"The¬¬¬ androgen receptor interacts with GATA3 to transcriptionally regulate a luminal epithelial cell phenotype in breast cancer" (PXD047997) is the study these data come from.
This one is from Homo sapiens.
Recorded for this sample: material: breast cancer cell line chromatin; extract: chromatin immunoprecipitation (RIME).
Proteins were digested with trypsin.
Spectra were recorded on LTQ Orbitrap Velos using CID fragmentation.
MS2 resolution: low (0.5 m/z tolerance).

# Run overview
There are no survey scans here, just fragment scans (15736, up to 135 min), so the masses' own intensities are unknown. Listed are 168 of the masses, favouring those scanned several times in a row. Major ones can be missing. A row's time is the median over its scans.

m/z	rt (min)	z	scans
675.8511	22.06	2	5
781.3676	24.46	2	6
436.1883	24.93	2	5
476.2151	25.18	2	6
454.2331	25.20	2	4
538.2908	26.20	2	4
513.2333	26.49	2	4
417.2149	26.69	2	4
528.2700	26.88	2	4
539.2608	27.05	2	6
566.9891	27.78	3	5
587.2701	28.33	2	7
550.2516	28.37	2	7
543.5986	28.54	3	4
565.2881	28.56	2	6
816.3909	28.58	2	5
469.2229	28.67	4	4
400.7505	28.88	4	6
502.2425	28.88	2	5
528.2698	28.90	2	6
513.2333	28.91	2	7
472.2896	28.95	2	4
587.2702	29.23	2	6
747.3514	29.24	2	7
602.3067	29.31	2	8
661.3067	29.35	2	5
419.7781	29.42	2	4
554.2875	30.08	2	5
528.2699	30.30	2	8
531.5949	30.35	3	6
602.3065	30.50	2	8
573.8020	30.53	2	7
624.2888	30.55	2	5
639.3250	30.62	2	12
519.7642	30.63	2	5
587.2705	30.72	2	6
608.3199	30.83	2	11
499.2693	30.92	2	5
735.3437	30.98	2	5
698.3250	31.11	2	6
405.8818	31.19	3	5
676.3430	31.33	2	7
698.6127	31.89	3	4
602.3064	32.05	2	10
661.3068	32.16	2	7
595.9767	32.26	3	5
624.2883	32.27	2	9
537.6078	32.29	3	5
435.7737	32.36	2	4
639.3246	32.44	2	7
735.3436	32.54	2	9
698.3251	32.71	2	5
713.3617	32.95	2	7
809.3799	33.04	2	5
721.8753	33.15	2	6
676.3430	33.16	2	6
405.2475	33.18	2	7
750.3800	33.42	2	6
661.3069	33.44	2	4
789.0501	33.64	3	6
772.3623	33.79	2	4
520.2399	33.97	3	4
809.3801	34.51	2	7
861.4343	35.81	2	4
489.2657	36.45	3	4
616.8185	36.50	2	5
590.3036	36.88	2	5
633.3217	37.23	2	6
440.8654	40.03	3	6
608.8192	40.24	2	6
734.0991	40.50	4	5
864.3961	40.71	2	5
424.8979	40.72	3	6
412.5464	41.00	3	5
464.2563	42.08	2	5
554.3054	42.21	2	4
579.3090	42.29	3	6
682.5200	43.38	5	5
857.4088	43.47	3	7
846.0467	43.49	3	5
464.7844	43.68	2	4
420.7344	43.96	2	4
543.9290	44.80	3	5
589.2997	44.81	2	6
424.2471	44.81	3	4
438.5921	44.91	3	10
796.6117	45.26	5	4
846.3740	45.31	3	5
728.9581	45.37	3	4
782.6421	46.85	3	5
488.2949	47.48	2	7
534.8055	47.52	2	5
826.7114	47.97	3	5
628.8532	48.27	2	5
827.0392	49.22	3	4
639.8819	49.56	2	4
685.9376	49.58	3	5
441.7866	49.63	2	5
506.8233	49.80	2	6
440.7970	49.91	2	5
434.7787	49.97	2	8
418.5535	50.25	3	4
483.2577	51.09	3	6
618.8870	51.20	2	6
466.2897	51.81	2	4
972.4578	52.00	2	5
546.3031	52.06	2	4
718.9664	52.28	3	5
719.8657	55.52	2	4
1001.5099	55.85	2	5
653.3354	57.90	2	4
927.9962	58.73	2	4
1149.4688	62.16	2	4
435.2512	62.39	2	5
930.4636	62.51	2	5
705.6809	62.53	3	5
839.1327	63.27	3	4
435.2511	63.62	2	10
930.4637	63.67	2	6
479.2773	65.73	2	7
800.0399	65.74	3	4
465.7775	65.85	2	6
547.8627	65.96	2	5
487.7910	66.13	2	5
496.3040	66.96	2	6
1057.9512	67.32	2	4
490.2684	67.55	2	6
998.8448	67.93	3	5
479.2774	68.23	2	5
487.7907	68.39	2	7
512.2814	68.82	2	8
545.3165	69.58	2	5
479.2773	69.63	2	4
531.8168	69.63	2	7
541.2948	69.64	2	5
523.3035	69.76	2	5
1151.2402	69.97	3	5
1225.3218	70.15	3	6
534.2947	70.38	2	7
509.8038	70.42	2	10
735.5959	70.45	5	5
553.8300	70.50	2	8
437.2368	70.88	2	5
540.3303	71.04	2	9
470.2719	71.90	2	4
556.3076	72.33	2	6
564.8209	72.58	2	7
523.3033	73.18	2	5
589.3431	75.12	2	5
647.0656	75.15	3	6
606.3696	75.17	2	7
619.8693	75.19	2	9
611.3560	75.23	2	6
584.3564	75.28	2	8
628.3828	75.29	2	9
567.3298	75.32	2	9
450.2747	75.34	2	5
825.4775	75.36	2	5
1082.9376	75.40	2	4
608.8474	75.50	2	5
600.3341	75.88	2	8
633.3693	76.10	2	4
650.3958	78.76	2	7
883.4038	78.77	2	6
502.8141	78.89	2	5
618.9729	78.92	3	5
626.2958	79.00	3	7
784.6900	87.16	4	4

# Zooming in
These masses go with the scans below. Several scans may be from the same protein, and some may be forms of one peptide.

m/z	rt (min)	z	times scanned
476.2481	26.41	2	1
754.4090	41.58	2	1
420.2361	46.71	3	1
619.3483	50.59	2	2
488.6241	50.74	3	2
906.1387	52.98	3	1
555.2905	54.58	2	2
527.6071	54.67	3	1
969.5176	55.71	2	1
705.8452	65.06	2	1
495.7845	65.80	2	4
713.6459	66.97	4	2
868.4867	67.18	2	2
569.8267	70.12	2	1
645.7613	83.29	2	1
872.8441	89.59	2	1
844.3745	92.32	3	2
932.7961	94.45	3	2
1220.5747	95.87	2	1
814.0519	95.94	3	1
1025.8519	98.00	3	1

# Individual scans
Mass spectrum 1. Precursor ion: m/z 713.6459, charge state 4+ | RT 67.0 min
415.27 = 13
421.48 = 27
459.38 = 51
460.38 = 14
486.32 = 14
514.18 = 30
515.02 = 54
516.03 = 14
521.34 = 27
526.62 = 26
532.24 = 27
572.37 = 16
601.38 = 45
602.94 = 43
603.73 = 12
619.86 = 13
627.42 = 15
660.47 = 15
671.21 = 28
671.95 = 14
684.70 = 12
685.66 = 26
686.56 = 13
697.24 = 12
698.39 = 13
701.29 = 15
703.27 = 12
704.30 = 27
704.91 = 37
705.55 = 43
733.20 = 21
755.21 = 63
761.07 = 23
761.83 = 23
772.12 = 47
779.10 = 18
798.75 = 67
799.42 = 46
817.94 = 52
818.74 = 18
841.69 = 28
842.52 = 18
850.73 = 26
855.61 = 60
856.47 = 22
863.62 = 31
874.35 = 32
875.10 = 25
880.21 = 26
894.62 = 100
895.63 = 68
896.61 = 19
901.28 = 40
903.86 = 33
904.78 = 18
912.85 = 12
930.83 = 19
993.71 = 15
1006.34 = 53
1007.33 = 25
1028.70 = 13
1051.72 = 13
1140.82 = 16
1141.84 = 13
Identified fragments:
y5	459.38
y6	572.37
y9^2	421.48
y11	1051.72
y11^2	526.62
y15^2	684.70
y19^2	912.85
b5	521.34
b10	1028.70
b13^2	685.66
b17^2	850.73
b18^2	901.28
b20^2	1006.34
b23^2	1140.82
b10^2 or b15^3	515.02
b18^3 or b6-17	601.38
b24^3 or y17-18^2	798.75
y9 or b17-18^2	841.69
y5 13C	460.38
Putative peptide: RGHAVPPTLVPLMN[Deamidated]GSATPLPTALGLGGR
P(correct): 85%
Not ruled out: none close
From: Interferon regulatory factor 2-binding protein 2 (IRF2BP2, Q7Z5L9)

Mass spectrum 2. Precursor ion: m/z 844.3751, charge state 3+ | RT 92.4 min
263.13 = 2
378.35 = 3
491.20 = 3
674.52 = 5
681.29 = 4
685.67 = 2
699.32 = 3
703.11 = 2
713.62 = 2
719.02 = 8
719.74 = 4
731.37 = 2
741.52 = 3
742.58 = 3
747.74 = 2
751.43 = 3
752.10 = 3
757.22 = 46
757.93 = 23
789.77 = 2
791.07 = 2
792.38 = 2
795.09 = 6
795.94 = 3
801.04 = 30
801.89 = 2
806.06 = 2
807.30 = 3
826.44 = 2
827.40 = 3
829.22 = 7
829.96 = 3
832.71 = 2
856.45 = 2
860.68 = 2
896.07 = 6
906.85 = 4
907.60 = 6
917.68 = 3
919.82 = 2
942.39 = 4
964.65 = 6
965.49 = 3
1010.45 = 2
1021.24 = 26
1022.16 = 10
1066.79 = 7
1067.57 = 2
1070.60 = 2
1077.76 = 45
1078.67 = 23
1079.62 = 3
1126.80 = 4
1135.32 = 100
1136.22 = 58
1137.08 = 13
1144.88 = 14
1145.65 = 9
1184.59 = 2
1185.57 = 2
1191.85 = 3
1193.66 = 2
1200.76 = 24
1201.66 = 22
Identified fragments:
y2	263.13
y4	491.20
y7	856.45
y9	1070.60
y11	1184.59
b10	942.39
b13^2	674.52
b15^2	731.37
b20^2	1021.24
b21^2	1077.76
b22^2	1135.32
b23^2	1200.76
Putative peptide: DKPSGDTAAVFEEGGDVDDLLDMI plus a sodium ion in place of a proton (+21.982 Da), site not determined
P(correct): 40%
Not ruled out: none close
From: X-ray repair cross-complementing protein 5 (XRCC5, P13010), if the peptide is right

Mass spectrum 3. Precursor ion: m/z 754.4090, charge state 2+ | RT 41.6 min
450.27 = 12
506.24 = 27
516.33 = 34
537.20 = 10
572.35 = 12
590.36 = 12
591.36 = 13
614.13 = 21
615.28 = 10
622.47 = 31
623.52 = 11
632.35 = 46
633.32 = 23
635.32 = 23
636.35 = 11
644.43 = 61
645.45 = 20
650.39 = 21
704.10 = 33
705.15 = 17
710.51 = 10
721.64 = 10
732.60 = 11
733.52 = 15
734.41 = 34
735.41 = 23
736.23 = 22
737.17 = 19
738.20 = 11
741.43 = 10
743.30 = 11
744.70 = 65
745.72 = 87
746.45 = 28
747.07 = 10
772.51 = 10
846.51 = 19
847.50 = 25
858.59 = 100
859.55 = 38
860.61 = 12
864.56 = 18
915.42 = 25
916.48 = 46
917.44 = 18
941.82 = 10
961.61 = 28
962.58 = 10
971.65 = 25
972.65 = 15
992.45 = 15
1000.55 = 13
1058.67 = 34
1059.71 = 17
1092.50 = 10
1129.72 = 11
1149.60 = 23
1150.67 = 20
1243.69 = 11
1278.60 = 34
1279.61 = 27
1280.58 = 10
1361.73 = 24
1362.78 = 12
Identified fragments:
y4	516.33
y5	644.43
y7	858.59
y8	971.65
y9	1058.67
y10	1129.72
y11	1243.69
y11^2	622.47
y12^2	704.10
b4	450.27
b5	537.20
b6	650.39
b8	864.56
b9	992.45
b12	1361.73
b6-18	632.35
b7-17	734.41
b8-18	846.51
b8-17	847.50
precursor-18^2	745.72
y5 13C	645.45
y7 13C	859.55
y8 13C	972.65
y9 13C	1059.71
b12 13C	1362.78
Putative peptide: TYNASITLQQQLK
P(correct): 99%
Not ruled out: none close
From: DNA topoisomerase 1 (TOP1, P11387)

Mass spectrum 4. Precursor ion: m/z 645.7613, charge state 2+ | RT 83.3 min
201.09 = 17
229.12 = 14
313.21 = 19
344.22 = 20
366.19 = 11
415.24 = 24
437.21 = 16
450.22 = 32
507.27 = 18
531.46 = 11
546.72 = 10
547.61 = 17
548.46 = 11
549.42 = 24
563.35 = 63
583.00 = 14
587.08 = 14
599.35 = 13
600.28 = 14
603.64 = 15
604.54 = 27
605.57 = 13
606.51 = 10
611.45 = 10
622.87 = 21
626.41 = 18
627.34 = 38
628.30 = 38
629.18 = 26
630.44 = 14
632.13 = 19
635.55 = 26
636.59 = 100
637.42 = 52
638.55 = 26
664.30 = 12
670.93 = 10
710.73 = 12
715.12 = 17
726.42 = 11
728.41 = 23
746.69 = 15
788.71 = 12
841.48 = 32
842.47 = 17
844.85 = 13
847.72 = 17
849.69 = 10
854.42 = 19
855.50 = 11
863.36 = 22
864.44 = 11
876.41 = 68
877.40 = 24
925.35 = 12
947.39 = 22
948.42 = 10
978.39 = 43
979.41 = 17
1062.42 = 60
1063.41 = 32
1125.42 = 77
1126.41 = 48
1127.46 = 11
Identified fragments:
y2	313.21
y3	450.22
y4	549.42
y5	664.30
y7	876.41
y8	947.39
y9	1062.42
b2	229.12
b3	344.22
b4	415.24
b6	627.34
b8	841.48
b9	978.39
b10	1125.42
a2	201.09
a6	599.35
precursor-18^2	636.59
b8 13C	842.47
y7 13C	877.40
y8 13C	948.42
b9 13C	979.41
y9 13C	1063.41
b10 13C	1126.41
Putative peptide: DLDAPDDVDFF with a sodium ion in place of a proton (+21.982 Da) (unlocalised)
P(correct): 90%
Not ruled out: none close
From: Serrate RNA effector molecule homolog (SRRT, Q9BXP5)

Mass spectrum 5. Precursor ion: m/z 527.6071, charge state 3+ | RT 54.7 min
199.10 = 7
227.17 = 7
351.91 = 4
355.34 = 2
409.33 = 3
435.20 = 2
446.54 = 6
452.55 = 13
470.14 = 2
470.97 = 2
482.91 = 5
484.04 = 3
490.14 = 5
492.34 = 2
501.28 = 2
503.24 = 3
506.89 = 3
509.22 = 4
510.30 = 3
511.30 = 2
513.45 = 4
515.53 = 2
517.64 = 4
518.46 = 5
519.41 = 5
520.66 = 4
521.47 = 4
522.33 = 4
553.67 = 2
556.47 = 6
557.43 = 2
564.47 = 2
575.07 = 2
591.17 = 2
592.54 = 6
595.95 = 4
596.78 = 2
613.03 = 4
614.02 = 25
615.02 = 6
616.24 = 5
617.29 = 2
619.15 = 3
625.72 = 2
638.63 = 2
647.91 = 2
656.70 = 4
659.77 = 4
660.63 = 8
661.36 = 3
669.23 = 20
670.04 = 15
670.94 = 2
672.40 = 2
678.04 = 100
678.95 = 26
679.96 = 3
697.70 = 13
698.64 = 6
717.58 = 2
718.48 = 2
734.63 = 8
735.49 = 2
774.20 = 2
Identified fragments:
y8^2	482.91
y9^2	556.47
y10^2	614.02
y11^2	678.04
y11^3	452.55
b2	227.17
b11^2	660.63
y11-18^2 or y11-17^2	669.23
Putative peptide: LLQDFFN[Deamidated]GRDLNK
P(correct): 70%
Not ruled out: LLQDFFNGRDLN[Deamidated]K (confidence 25%)
From: Heat shock 70 kDa protein 1A (HSPA1A, P0DMV8)

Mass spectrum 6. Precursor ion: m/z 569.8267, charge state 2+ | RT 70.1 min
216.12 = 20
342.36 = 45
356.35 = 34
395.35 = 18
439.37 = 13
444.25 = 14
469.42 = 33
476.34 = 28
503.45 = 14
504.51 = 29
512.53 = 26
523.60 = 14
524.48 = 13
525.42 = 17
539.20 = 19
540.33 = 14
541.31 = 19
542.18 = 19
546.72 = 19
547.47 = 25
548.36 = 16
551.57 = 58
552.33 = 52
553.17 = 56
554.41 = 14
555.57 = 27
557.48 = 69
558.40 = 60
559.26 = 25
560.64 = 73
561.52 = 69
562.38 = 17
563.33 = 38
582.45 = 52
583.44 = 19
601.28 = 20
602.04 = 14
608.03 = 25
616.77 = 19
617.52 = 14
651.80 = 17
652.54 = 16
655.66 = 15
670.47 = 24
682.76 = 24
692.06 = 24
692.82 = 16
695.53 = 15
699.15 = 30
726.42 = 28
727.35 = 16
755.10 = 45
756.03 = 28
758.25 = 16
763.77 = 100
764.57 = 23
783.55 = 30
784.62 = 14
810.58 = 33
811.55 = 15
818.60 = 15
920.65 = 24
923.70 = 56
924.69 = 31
Identified fragments:
y3	356.35
y4	469.42
y5	582.45
y6	695.53
y7	810.58
y8	923.70
b2	216.12
b4	444.25
b5	557.48
b6	670.47
b7	783.55
b8	920.65
b6-18	652.54
precursor-18^2	560.64
y5 13C	583.44
b7 13C	784.62
y7 13C	811.55
y8 13C	924.69
Putative peptide: SQLDIIIHSL
P(correct): 99%
Not ruled out: none close
From: X-ray repair cross-complementing protein 5 (XRCC5, P13010)

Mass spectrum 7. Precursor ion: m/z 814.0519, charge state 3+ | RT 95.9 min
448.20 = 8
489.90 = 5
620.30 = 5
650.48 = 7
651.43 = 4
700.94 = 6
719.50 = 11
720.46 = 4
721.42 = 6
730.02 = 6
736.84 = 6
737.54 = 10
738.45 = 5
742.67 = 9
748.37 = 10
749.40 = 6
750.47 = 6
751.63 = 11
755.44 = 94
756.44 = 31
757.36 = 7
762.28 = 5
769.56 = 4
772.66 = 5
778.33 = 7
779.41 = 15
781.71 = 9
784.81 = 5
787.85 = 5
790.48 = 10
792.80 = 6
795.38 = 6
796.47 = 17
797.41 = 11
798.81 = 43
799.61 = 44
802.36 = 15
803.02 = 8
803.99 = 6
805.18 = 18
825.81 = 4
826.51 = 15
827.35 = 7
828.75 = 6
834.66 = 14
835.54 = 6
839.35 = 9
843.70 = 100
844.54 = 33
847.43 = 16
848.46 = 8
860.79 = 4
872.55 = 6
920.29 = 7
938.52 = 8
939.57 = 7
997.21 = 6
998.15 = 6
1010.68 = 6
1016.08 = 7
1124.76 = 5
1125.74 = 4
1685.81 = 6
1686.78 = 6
Identified fragments:
y5	448.20
y8	755.44
y9	826.51
b5	620.30
b6	748.37
b7	847.43
b11^2	700.94
b12^2	751.63
b14	1685.81
b14^2	843.70
b17^2	997.21
b20^2	1124.76
b13-18^2	798.81
b14-18^2	834.66
b6 13C	749.40
y8 13C	756.44
y9 13C	827.35
b7 13C	848.46
b14 13C	1686.78
Putative peptide: MEDLMQVYDQFTLAPPLPSASS
P(correct): 90%
Not ruled out: none close
From: Lysine-specific demethylase 6A (KDM6A, O15550)

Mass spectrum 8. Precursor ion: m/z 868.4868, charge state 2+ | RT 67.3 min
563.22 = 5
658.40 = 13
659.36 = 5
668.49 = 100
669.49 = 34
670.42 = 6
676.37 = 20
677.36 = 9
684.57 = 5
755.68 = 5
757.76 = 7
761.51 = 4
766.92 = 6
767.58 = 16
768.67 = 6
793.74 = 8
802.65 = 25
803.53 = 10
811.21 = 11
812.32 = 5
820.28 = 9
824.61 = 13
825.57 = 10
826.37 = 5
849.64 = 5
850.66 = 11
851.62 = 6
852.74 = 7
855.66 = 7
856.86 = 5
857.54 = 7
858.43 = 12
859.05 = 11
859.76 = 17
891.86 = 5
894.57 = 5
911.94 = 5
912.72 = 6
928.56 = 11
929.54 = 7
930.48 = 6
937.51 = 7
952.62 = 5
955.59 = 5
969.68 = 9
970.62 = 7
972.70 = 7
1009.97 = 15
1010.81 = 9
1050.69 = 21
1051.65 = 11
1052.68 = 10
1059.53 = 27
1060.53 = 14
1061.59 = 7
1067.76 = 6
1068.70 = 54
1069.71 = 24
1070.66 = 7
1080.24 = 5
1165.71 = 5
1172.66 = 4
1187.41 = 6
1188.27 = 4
Identified fragments:
y6	668.49
y7	767.58
y8	824.61
y10	1052.68
b7	684.57
b9	912.72
b10	969.68
b11	1068.70
b9-18	894.57
b11-18	1050.69
precursor-18^2	859.76
y6 13C	669.49
y7 13C	768.67
b11-18 13C	1051.65
b11 13C	1069.71
Putative peptide: LGSIAEIDLGVPPPVMK
P(correct): 90%
Not ruled out: none close
From: Serrate RNA effector molecule homolog (SRRT, Q9BXP5)

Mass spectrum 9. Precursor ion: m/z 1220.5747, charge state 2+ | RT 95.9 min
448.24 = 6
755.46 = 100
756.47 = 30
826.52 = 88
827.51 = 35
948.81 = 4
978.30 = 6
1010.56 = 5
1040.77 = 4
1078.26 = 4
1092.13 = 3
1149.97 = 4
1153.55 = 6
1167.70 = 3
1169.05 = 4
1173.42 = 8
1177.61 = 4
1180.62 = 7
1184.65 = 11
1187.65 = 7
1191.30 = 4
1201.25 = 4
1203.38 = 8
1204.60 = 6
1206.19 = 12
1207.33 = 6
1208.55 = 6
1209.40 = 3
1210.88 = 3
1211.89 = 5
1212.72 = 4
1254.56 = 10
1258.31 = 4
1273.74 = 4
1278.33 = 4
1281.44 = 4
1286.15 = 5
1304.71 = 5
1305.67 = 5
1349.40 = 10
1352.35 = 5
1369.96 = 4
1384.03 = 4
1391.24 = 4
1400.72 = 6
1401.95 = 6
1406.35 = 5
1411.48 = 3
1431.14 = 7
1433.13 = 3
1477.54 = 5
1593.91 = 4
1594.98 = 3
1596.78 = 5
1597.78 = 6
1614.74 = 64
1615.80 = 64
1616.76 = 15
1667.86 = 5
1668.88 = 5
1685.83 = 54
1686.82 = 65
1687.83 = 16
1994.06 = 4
Same neutral mass as scan 7, at another charge and at about the same time. The peaks in common include scan 7's b14, y5, y8 and y9.
Identified fragments:
y5	448.24
y8	755.46
y9	826.52
y11	1040.77
y12	1187.65
y15	1593.91
b8	1010.56
b11	1400.72
b13	1614.74
b14	1685.83
b13-18	1596.78
b13-17	1597.78
b14-18	1667.86
y8 13C	756.47
y9 13C	827.51
y15 13C	1594.98
b13 13C	1615.80
b14 13C	1686.82
Putative peptide: MEDLMQVYDQFTLAPPLPSASS
P(correct): 90%
Not ruled out: none close
From: Lysine-specific demethylase 6A (KDM6A, O15550)

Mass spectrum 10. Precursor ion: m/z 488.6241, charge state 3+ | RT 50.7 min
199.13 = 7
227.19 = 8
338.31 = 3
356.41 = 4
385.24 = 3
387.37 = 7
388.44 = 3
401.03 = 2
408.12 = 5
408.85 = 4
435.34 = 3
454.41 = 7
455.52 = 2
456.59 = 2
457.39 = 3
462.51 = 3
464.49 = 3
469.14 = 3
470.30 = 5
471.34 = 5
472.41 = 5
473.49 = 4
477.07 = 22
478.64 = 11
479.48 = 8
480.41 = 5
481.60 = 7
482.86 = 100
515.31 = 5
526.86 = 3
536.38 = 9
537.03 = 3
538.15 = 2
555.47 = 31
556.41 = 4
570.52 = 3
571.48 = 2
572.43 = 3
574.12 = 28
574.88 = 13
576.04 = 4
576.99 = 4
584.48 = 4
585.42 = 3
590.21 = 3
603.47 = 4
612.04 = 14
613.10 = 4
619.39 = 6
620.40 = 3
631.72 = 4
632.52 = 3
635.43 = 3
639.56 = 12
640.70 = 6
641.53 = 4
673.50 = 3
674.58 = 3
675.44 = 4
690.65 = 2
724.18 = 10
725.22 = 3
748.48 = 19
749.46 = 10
Identified fragments:
y10^2	612.04
precursor-18^3	482.86
Putative peptide: LKQLHEEVNLLK
P(correct): 85%
Not ruled out: none close
From: Coiled-coil domain-containing protein 149 (CCDC149, Q6ZUS6)

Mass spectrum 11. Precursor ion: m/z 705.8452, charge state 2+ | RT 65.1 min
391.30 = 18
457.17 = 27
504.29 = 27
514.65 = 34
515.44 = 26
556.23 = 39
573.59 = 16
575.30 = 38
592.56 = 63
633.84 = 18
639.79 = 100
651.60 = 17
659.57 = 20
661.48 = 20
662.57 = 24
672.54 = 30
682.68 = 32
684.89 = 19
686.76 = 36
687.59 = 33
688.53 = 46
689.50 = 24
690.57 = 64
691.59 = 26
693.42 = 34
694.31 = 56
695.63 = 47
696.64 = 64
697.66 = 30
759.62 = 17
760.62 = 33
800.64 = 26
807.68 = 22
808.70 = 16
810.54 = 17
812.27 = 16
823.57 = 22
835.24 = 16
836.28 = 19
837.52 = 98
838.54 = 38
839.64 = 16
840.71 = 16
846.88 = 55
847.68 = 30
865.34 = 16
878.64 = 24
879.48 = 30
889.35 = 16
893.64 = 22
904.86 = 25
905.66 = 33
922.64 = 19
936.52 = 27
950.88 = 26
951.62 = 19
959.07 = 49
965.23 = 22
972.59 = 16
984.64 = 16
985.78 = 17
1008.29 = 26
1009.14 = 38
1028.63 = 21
Identified fragments:
y3	391.30
y4	504.29
y5	575.30
y6	690.57
y7	837.52
y8	936.52
b7	836.28
b4-18	457.17
b5-18	556.23
b8-18	889.35
precursor-18^2	696.64
y6 13C	691.59
y7 13C	838.54
Putative peptide: ESEEVFDALMLK
P(correct): 99%
Not ruled out: none close
From: Grainyhead-like protein 1 homolog (GRHL1, Q9NZI5)

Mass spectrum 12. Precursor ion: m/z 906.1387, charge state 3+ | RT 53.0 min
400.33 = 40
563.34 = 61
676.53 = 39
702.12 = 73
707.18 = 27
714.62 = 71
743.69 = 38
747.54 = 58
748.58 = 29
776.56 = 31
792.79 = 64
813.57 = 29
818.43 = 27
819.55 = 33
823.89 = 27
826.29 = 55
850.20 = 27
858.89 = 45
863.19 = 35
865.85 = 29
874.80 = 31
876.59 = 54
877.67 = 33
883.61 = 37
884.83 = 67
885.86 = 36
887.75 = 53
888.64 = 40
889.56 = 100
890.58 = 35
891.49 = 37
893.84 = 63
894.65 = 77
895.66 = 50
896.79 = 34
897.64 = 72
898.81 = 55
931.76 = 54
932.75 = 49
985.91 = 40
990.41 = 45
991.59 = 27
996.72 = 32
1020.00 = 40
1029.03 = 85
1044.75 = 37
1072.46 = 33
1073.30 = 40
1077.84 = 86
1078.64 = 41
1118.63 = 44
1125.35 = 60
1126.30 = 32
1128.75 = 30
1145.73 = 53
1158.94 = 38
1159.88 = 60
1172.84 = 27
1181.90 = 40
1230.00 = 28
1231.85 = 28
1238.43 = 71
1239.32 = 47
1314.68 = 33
Identified fragments:
y3	400.33
y4	563.34
y5	676.53
y6	747.54
y7	876.59
y8	990.41
y9	1118.63
y10	1231.85
y17^2	1020.00
y19^2	1158.94
b12^2	743.69
b16^2	985.91
y6 13C	748.58
y7 13C	877.67
y8 13C	991.59
Putative peptide: [Acetyl]-TQEYDNKRPVLVLQNEALYPQR
P(correct): 98%
Not ruled out: none close
From: Grainyhead-like protein 1 homolog (GRHL1, Q9NZI5)

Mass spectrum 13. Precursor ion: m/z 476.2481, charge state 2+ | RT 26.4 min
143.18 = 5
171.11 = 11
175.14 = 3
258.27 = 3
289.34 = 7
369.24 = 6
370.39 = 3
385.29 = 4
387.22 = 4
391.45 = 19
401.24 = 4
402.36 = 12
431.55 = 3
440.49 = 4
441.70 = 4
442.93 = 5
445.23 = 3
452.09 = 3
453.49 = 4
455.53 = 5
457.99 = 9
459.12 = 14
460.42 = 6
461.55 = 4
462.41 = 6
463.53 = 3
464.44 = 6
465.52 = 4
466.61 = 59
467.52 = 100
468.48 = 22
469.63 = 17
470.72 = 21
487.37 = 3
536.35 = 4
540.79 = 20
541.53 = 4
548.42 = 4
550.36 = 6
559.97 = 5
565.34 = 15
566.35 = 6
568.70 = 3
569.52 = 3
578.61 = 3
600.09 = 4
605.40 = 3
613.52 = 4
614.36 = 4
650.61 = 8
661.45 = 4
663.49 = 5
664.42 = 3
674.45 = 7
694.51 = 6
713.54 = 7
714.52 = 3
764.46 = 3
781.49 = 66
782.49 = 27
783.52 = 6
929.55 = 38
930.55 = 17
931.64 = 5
Identified fragments:
y1	175.14
y2	289.34
y3	402.36
y4	565.34
y5	694.51
y6	781.49
y6^2	391.45
b2	171.11
b3	258.27
b4	387.22
b5	550.36
b6	663.49
y3-17	385.29
y4-17	548.42
y6-17	764.46
b4-18	369.24
a2	143.18
precursor-18^2	467.52
y4 13C	566.35
y6 13C	782.49
Putative peptide: AVSEYLNR
P(correct): 99%
Not ruled out: none close
From: Transcription factor AP-2-beta (TFAP2B, Q92481)

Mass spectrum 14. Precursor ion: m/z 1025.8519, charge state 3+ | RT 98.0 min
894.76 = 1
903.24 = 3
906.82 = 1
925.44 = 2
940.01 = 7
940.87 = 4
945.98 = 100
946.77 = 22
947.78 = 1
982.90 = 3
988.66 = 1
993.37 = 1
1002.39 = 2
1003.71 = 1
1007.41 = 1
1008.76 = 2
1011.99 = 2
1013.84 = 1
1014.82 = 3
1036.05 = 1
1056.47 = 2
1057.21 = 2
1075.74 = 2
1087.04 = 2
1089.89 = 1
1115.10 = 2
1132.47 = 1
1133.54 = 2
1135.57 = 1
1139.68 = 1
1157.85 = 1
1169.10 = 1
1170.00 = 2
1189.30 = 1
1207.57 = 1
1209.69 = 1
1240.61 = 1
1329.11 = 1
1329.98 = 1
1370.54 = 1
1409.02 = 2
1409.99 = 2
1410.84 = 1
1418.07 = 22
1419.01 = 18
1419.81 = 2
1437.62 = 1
Identified fragments:
y17^2	945.98
y20^2	1133.54
y26^2	1418.07
Putative peptide: IQPGSQQADFLDALIVSMDVIQHETIGK with a sodium ion in place of a proton (+21.982 Da); the site is not settled
P(correct): 40%
Not ruled out: none close
From: X-ray repair cross-complementing protein 5 (XRCC5, P13010), if the peptide is right

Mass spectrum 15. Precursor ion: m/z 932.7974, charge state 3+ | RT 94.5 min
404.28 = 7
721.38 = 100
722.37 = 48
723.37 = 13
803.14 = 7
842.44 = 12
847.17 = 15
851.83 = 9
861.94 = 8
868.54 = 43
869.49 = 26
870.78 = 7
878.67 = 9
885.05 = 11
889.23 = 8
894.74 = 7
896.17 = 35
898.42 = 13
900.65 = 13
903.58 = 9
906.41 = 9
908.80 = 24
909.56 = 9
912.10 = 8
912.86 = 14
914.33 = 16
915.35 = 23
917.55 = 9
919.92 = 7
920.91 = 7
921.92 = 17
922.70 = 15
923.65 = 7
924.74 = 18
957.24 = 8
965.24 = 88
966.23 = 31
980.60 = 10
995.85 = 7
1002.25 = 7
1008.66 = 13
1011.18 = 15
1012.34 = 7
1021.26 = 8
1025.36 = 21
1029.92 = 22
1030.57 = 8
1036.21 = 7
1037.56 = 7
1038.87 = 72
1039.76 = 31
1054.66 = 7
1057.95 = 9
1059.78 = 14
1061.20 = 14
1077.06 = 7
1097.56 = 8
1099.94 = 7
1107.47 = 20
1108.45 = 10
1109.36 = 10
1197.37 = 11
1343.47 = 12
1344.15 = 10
Identified fragments:
y4	404.28
y7	721.38
y8	868.54
y18^2	1002.25
b16^2	908.80
b17^2	965.24
b18^2	1038.87
b21^2	1197.37
y7 13C	722.37
y8 13C	869.49
Putative peptide: SYAMQVNQPLQTVLNQLFPGYGN[Deamidated]GR
P(correct): 40%
Not ruled out: none close
From: E3 ubiquitin-protein ligase UHRF1 (UHRF1, Q96T88), if the peptide is right

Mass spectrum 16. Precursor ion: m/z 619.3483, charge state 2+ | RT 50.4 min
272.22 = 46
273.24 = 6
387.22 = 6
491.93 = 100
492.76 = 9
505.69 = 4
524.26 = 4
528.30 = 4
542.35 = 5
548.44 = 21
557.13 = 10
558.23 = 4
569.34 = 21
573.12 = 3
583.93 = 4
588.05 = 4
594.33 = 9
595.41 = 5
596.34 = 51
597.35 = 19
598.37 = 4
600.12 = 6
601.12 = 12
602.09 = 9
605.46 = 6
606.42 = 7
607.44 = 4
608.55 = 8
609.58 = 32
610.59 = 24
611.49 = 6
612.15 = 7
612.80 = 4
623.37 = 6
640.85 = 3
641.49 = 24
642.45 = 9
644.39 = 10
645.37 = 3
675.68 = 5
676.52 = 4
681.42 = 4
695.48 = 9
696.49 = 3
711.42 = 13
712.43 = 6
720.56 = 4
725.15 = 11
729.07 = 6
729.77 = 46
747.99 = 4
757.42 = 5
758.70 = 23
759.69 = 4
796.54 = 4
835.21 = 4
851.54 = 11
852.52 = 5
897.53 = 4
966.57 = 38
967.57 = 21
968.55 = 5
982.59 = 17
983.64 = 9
Identified fragments:
y2	272.22
y3	387.22
y6	644.39
y7	757.42
y9	982.59
y9^2	491.93
y10^2	548.44
y11^2	583.93
b6	594.33
b7	681.42
b9	851.54
b10	966.57
b6 13C	595.41
y6 13C	645.37
b9 13C	852.52
b10 13C	967.57
y9 13C	983.64
Putative peptide: AALPQLSGLDPR
P(correct): 99%
Not ruled out: none close
From: Transcription factor AP-2-beta (TFAP2B, Q92481)

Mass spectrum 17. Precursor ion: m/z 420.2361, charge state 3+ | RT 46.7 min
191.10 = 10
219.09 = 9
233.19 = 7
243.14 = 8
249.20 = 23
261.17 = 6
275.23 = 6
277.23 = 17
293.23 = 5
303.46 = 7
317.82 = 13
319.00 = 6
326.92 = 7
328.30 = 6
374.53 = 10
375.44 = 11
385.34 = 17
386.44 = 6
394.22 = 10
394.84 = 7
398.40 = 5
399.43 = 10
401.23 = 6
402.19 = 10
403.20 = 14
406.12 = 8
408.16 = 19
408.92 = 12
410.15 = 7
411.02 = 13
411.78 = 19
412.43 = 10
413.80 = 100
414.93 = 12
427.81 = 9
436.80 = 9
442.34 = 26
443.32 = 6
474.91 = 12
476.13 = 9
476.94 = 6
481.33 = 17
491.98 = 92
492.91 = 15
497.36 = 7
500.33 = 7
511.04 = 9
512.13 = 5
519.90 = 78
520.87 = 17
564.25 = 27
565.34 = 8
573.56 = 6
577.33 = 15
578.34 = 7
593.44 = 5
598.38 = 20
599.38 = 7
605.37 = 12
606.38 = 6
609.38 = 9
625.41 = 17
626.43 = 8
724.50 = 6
Identified fragments:
y3	385.34
y10^2	564.25
b2	219.09
y4-17	481.33
a2	191.10
y3 13C	386.44
Putative peptide: MSRGSIEIPLR
P(correct): 98%
Not ruled out: none close
From: RNA polymerase-associated protein CTR9 homolog (CTR9, Q6PD62)

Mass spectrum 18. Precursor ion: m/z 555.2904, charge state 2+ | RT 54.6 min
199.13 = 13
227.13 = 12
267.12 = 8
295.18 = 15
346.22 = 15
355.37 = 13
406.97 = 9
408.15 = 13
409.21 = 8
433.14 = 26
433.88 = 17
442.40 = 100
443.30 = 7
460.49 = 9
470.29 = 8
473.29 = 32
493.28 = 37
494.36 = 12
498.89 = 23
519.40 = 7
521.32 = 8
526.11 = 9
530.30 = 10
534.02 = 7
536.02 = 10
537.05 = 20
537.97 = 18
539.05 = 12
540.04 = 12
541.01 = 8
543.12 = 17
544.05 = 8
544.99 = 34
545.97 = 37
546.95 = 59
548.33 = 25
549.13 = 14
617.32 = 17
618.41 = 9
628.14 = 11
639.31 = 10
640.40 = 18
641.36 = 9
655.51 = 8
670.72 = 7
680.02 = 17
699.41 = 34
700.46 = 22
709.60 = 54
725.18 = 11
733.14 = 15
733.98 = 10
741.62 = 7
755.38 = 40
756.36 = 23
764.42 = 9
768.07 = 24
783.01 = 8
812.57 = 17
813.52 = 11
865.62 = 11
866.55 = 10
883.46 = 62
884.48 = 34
Identified fragments:
y3	346.22
y4	493.28
y5	640.40
y6	755.38
y7	883.46
y7^2	442.40
y8^2	498.89
b2	227.13
b3	355.37
b4	470.29
b5	617.32
b6	764.42
a2	199.13
precursor-18^2	545.97
y4 13C	494.36
b5 13C	618.41
y5 13C	641.36
y6 13C	756.36
y7 13C	884.48
Putative peptide: LLQDFFNGR
P(correct): 99%
Not ruled out: none close
From: Heat shock 70 kDa protein 1A (HSPA1A, P0DMV8)

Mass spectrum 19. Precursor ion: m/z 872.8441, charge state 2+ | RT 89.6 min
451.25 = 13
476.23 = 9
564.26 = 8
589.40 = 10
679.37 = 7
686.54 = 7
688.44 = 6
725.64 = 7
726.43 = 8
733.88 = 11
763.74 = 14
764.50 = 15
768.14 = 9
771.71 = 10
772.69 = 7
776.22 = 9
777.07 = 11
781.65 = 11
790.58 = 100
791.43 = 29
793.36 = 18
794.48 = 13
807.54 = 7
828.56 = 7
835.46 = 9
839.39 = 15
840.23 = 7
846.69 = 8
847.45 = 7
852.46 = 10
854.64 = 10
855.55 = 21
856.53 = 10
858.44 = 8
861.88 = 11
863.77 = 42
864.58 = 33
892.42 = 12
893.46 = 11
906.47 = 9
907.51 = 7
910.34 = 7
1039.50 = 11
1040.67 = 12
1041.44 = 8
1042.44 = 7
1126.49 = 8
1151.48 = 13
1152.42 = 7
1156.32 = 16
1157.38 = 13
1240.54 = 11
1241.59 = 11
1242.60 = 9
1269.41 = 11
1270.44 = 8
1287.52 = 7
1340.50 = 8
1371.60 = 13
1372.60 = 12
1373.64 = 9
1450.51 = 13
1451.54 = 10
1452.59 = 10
Identified fragments:
y6	839.39
y7	910.34
y9	1156.32
y10	1269.41
y11	1340.50
b4	476.23
b5	589.40
b7	835.46
b8	906.47
b11	1287.52
b12	1450.51
b6-18	686.54
precursor-18^2	863.77
y6 13C	840.23
b8 13C	907.51
y9 13C	1157.38
y10 13C	1270.44
b12 13C	1451.54
Putative peptide: FAWAIDMADEDYEF, carrying a sodium ion in place of a proton (+21.982 Da) at an undetermined site
P(correct): 90%
Not ruled out: none close
From: DNA topoisomerase 1 (TOP1, P11387)

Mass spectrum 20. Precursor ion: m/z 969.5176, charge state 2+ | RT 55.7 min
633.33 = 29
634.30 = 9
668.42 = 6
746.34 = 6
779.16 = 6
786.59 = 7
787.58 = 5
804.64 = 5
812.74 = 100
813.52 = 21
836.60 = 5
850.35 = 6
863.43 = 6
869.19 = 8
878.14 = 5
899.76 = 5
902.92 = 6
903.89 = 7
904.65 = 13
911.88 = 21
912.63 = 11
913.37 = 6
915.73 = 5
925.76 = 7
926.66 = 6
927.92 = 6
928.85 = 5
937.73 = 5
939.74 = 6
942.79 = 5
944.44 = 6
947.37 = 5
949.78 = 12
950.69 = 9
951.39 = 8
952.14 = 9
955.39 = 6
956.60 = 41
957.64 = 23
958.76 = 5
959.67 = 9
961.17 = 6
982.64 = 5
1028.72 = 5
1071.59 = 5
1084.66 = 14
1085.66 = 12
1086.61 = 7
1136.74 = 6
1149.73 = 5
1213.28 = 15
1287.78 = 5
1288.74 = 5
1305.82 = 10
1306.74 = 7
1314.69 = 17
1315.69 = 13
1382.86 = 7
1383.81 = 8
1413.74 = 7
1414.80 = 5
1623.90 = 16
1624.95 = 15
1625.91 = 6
Identified fragments:
y6	633.33
y7	746.34
y9	956.60
y10	1084.66
y12	1314.69
y13	1413.74
y15	1623.90
y15^2	812.74
y16^2	869.19
y17^2	912.63
b9	982.64
b12	1305.82
b8-18	836.60
b12-18	1287.78
b12-17	1288.74
y6 13C	634.30
y9 13C	957.64
y10 13C	1085.66
b12 13C	1306.74
y12 13C	1315.69
y13 13C	1414.80
y15 13C	1624.95
Putative peptide: NSIPIVTEQPLISAGENR
P(correct): 99%
Not ruled out: none close
From: Grainyhead-like protein 1 homolog (GRHL1, Q9NZI5)

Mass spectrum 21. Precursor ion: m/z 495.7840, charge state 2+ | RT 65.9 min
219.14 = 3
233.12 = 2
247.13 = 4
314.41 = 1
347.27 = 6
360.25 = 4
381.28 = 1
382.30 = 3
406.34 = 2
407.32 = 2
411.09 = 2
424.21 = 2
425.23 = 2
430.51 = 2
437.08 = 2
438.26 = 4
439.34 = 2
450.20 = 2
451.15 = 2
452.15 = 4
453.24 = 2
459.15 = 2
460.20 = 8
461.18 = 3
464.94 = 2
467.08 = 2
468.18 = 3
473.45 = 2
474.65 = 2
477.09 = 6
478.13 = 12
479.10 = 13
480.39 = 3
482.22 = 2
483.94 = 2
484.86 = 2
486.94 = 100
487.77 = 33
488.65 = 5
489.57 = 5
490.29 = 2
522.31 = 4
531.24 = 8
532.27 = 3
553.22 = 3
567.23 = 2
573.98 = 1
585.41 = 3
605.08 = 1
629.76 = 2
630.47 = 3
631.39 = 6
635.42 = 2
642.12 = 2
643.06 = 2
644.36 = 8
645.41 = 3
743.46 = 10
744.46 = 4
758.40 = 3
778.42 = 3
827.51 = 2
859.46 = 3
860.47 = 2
Identified fragments:
y3	347.27
y4	460.20
y6	631.39
b2	247.13
b3	360.25
b5	531.24
b6	644.36
b7	758.40
b8	859.46
a2	219.14
precursor-18^2	486.94
y4 13C	461.18
b5 13C	532.27
b6 13C	645.41
b8 13C	860.47
Putative peptide: VFIGNLNTL
P(correct): 99%
Not ruled out: none close
From: Heterogeneous nuclear ribonucleoproteins C1/C2 (HNRNPC, P07910) (or a close relative)

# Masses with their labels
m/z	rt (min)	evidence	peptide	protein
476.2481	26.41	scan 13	AVSEYLNR	TFAP2B
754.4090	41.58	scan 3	TYNASITLQQQLK	TOP1
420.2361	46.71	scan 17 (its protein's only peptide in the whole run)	MSRGSIEIPLR	CTR9 (rests on one peptide)
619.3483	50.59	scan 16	AALPQLSGLDPR	TFAP2B
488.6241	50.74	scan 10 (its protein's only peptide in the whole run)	LKQLHEEVNLLK	CCDC149 (rests on one peptide)
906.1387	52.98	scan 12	[Acetyl]-TQEYDNKRPVLVLQNEALYPQR	GRHL1
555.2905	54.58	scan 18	LLQDFFNGR	HSPA1A
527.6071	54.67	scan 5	LLQDFFN[Deamidated]GRDLNK (site uncertain)	HSPA1A
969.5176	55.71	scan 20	NSIPIVTEQPLISAGENR	GRHL1
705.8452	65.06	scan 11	ESEEVFDALMLK	GRHL1
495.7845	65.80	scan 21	VFIGNLNTL	HNRNPC (or a close relative)
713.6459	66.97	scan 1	RGHAVPPTLVPLMN[Deamidated]GSATPLPTALGLGGR	IRF2BP2
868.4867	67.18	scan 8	LGSIAEIDLGVPPPVMK	SRRT
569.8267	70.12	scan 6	SQLDIIIHSL	XRCC5
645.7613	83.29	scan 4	DLDAPDDVDFF and a sodium ion in place of a proton (+21.982 Da), position not fixed by the fragments	SRRT
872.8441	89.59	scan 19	FAWAIDMADEDYEF and a sodium ion in place of a proton (+21.982 Da), position not fixed by the fragments	TOP1
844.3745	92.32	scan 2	DKPSGDTAAVFEEGGDVDDLLDMI with a sodium ion in place of a proton (+21.982 Da); the site is not settled (only a guess)	XRCC5, if the peptide is right
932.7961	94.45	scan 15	SYAMQVNQPLQTVLNQLFPGYGN[Deamidated]GR (only a guess)	UHRF1, if the peptide is right
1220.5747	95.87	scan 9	MEDLMQVYDQFTLAPPLPSASS	KDM6A
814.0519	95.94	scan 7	MEDLMQVYDQFTLAPPLPSASS	KDM6A
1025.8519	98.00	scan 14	IQPGSQQADFLDALIVSMDVIQHETIGK and a sodium ion in place of a proton (+21.982 Da), position not fixed by the fragments (only a guess)	XRCC5, if the peptide is right

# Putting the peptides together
- Scans 3 and 19: 2 peptides of DNA topoisomerase 1 (TOP1, P11387). These scans cover residues 591-603 and 752-765 of its 765 residues.
- Scans 4 and 8: 2 peptides of Serrate RNA effector molecule homolog (SRRT, Q9BXP5). These scans cover residues 134-150 and 866-876 of its 876 residues.
- Scans 5 and 18: 2 peptides of Heat shock 70 kDa protein 1A (HSPA1A, P0DMV8). These scans cover residues 349-361 of its 641 residues.
- Scans 11, 12 and 20: 3 peptides of Grainyhead-like protein 1 homolog (GRHL1, Q9NZI5). These scans cover residues 2-23, 94-111 and 538-549 of its 618 residues.
- Scans 13 and 16: 2 peptides of Transcription factor AP-2-beta (TFAP2B, Q92481). These scans cover residues 127-138 and 335-342 of its 460 residues.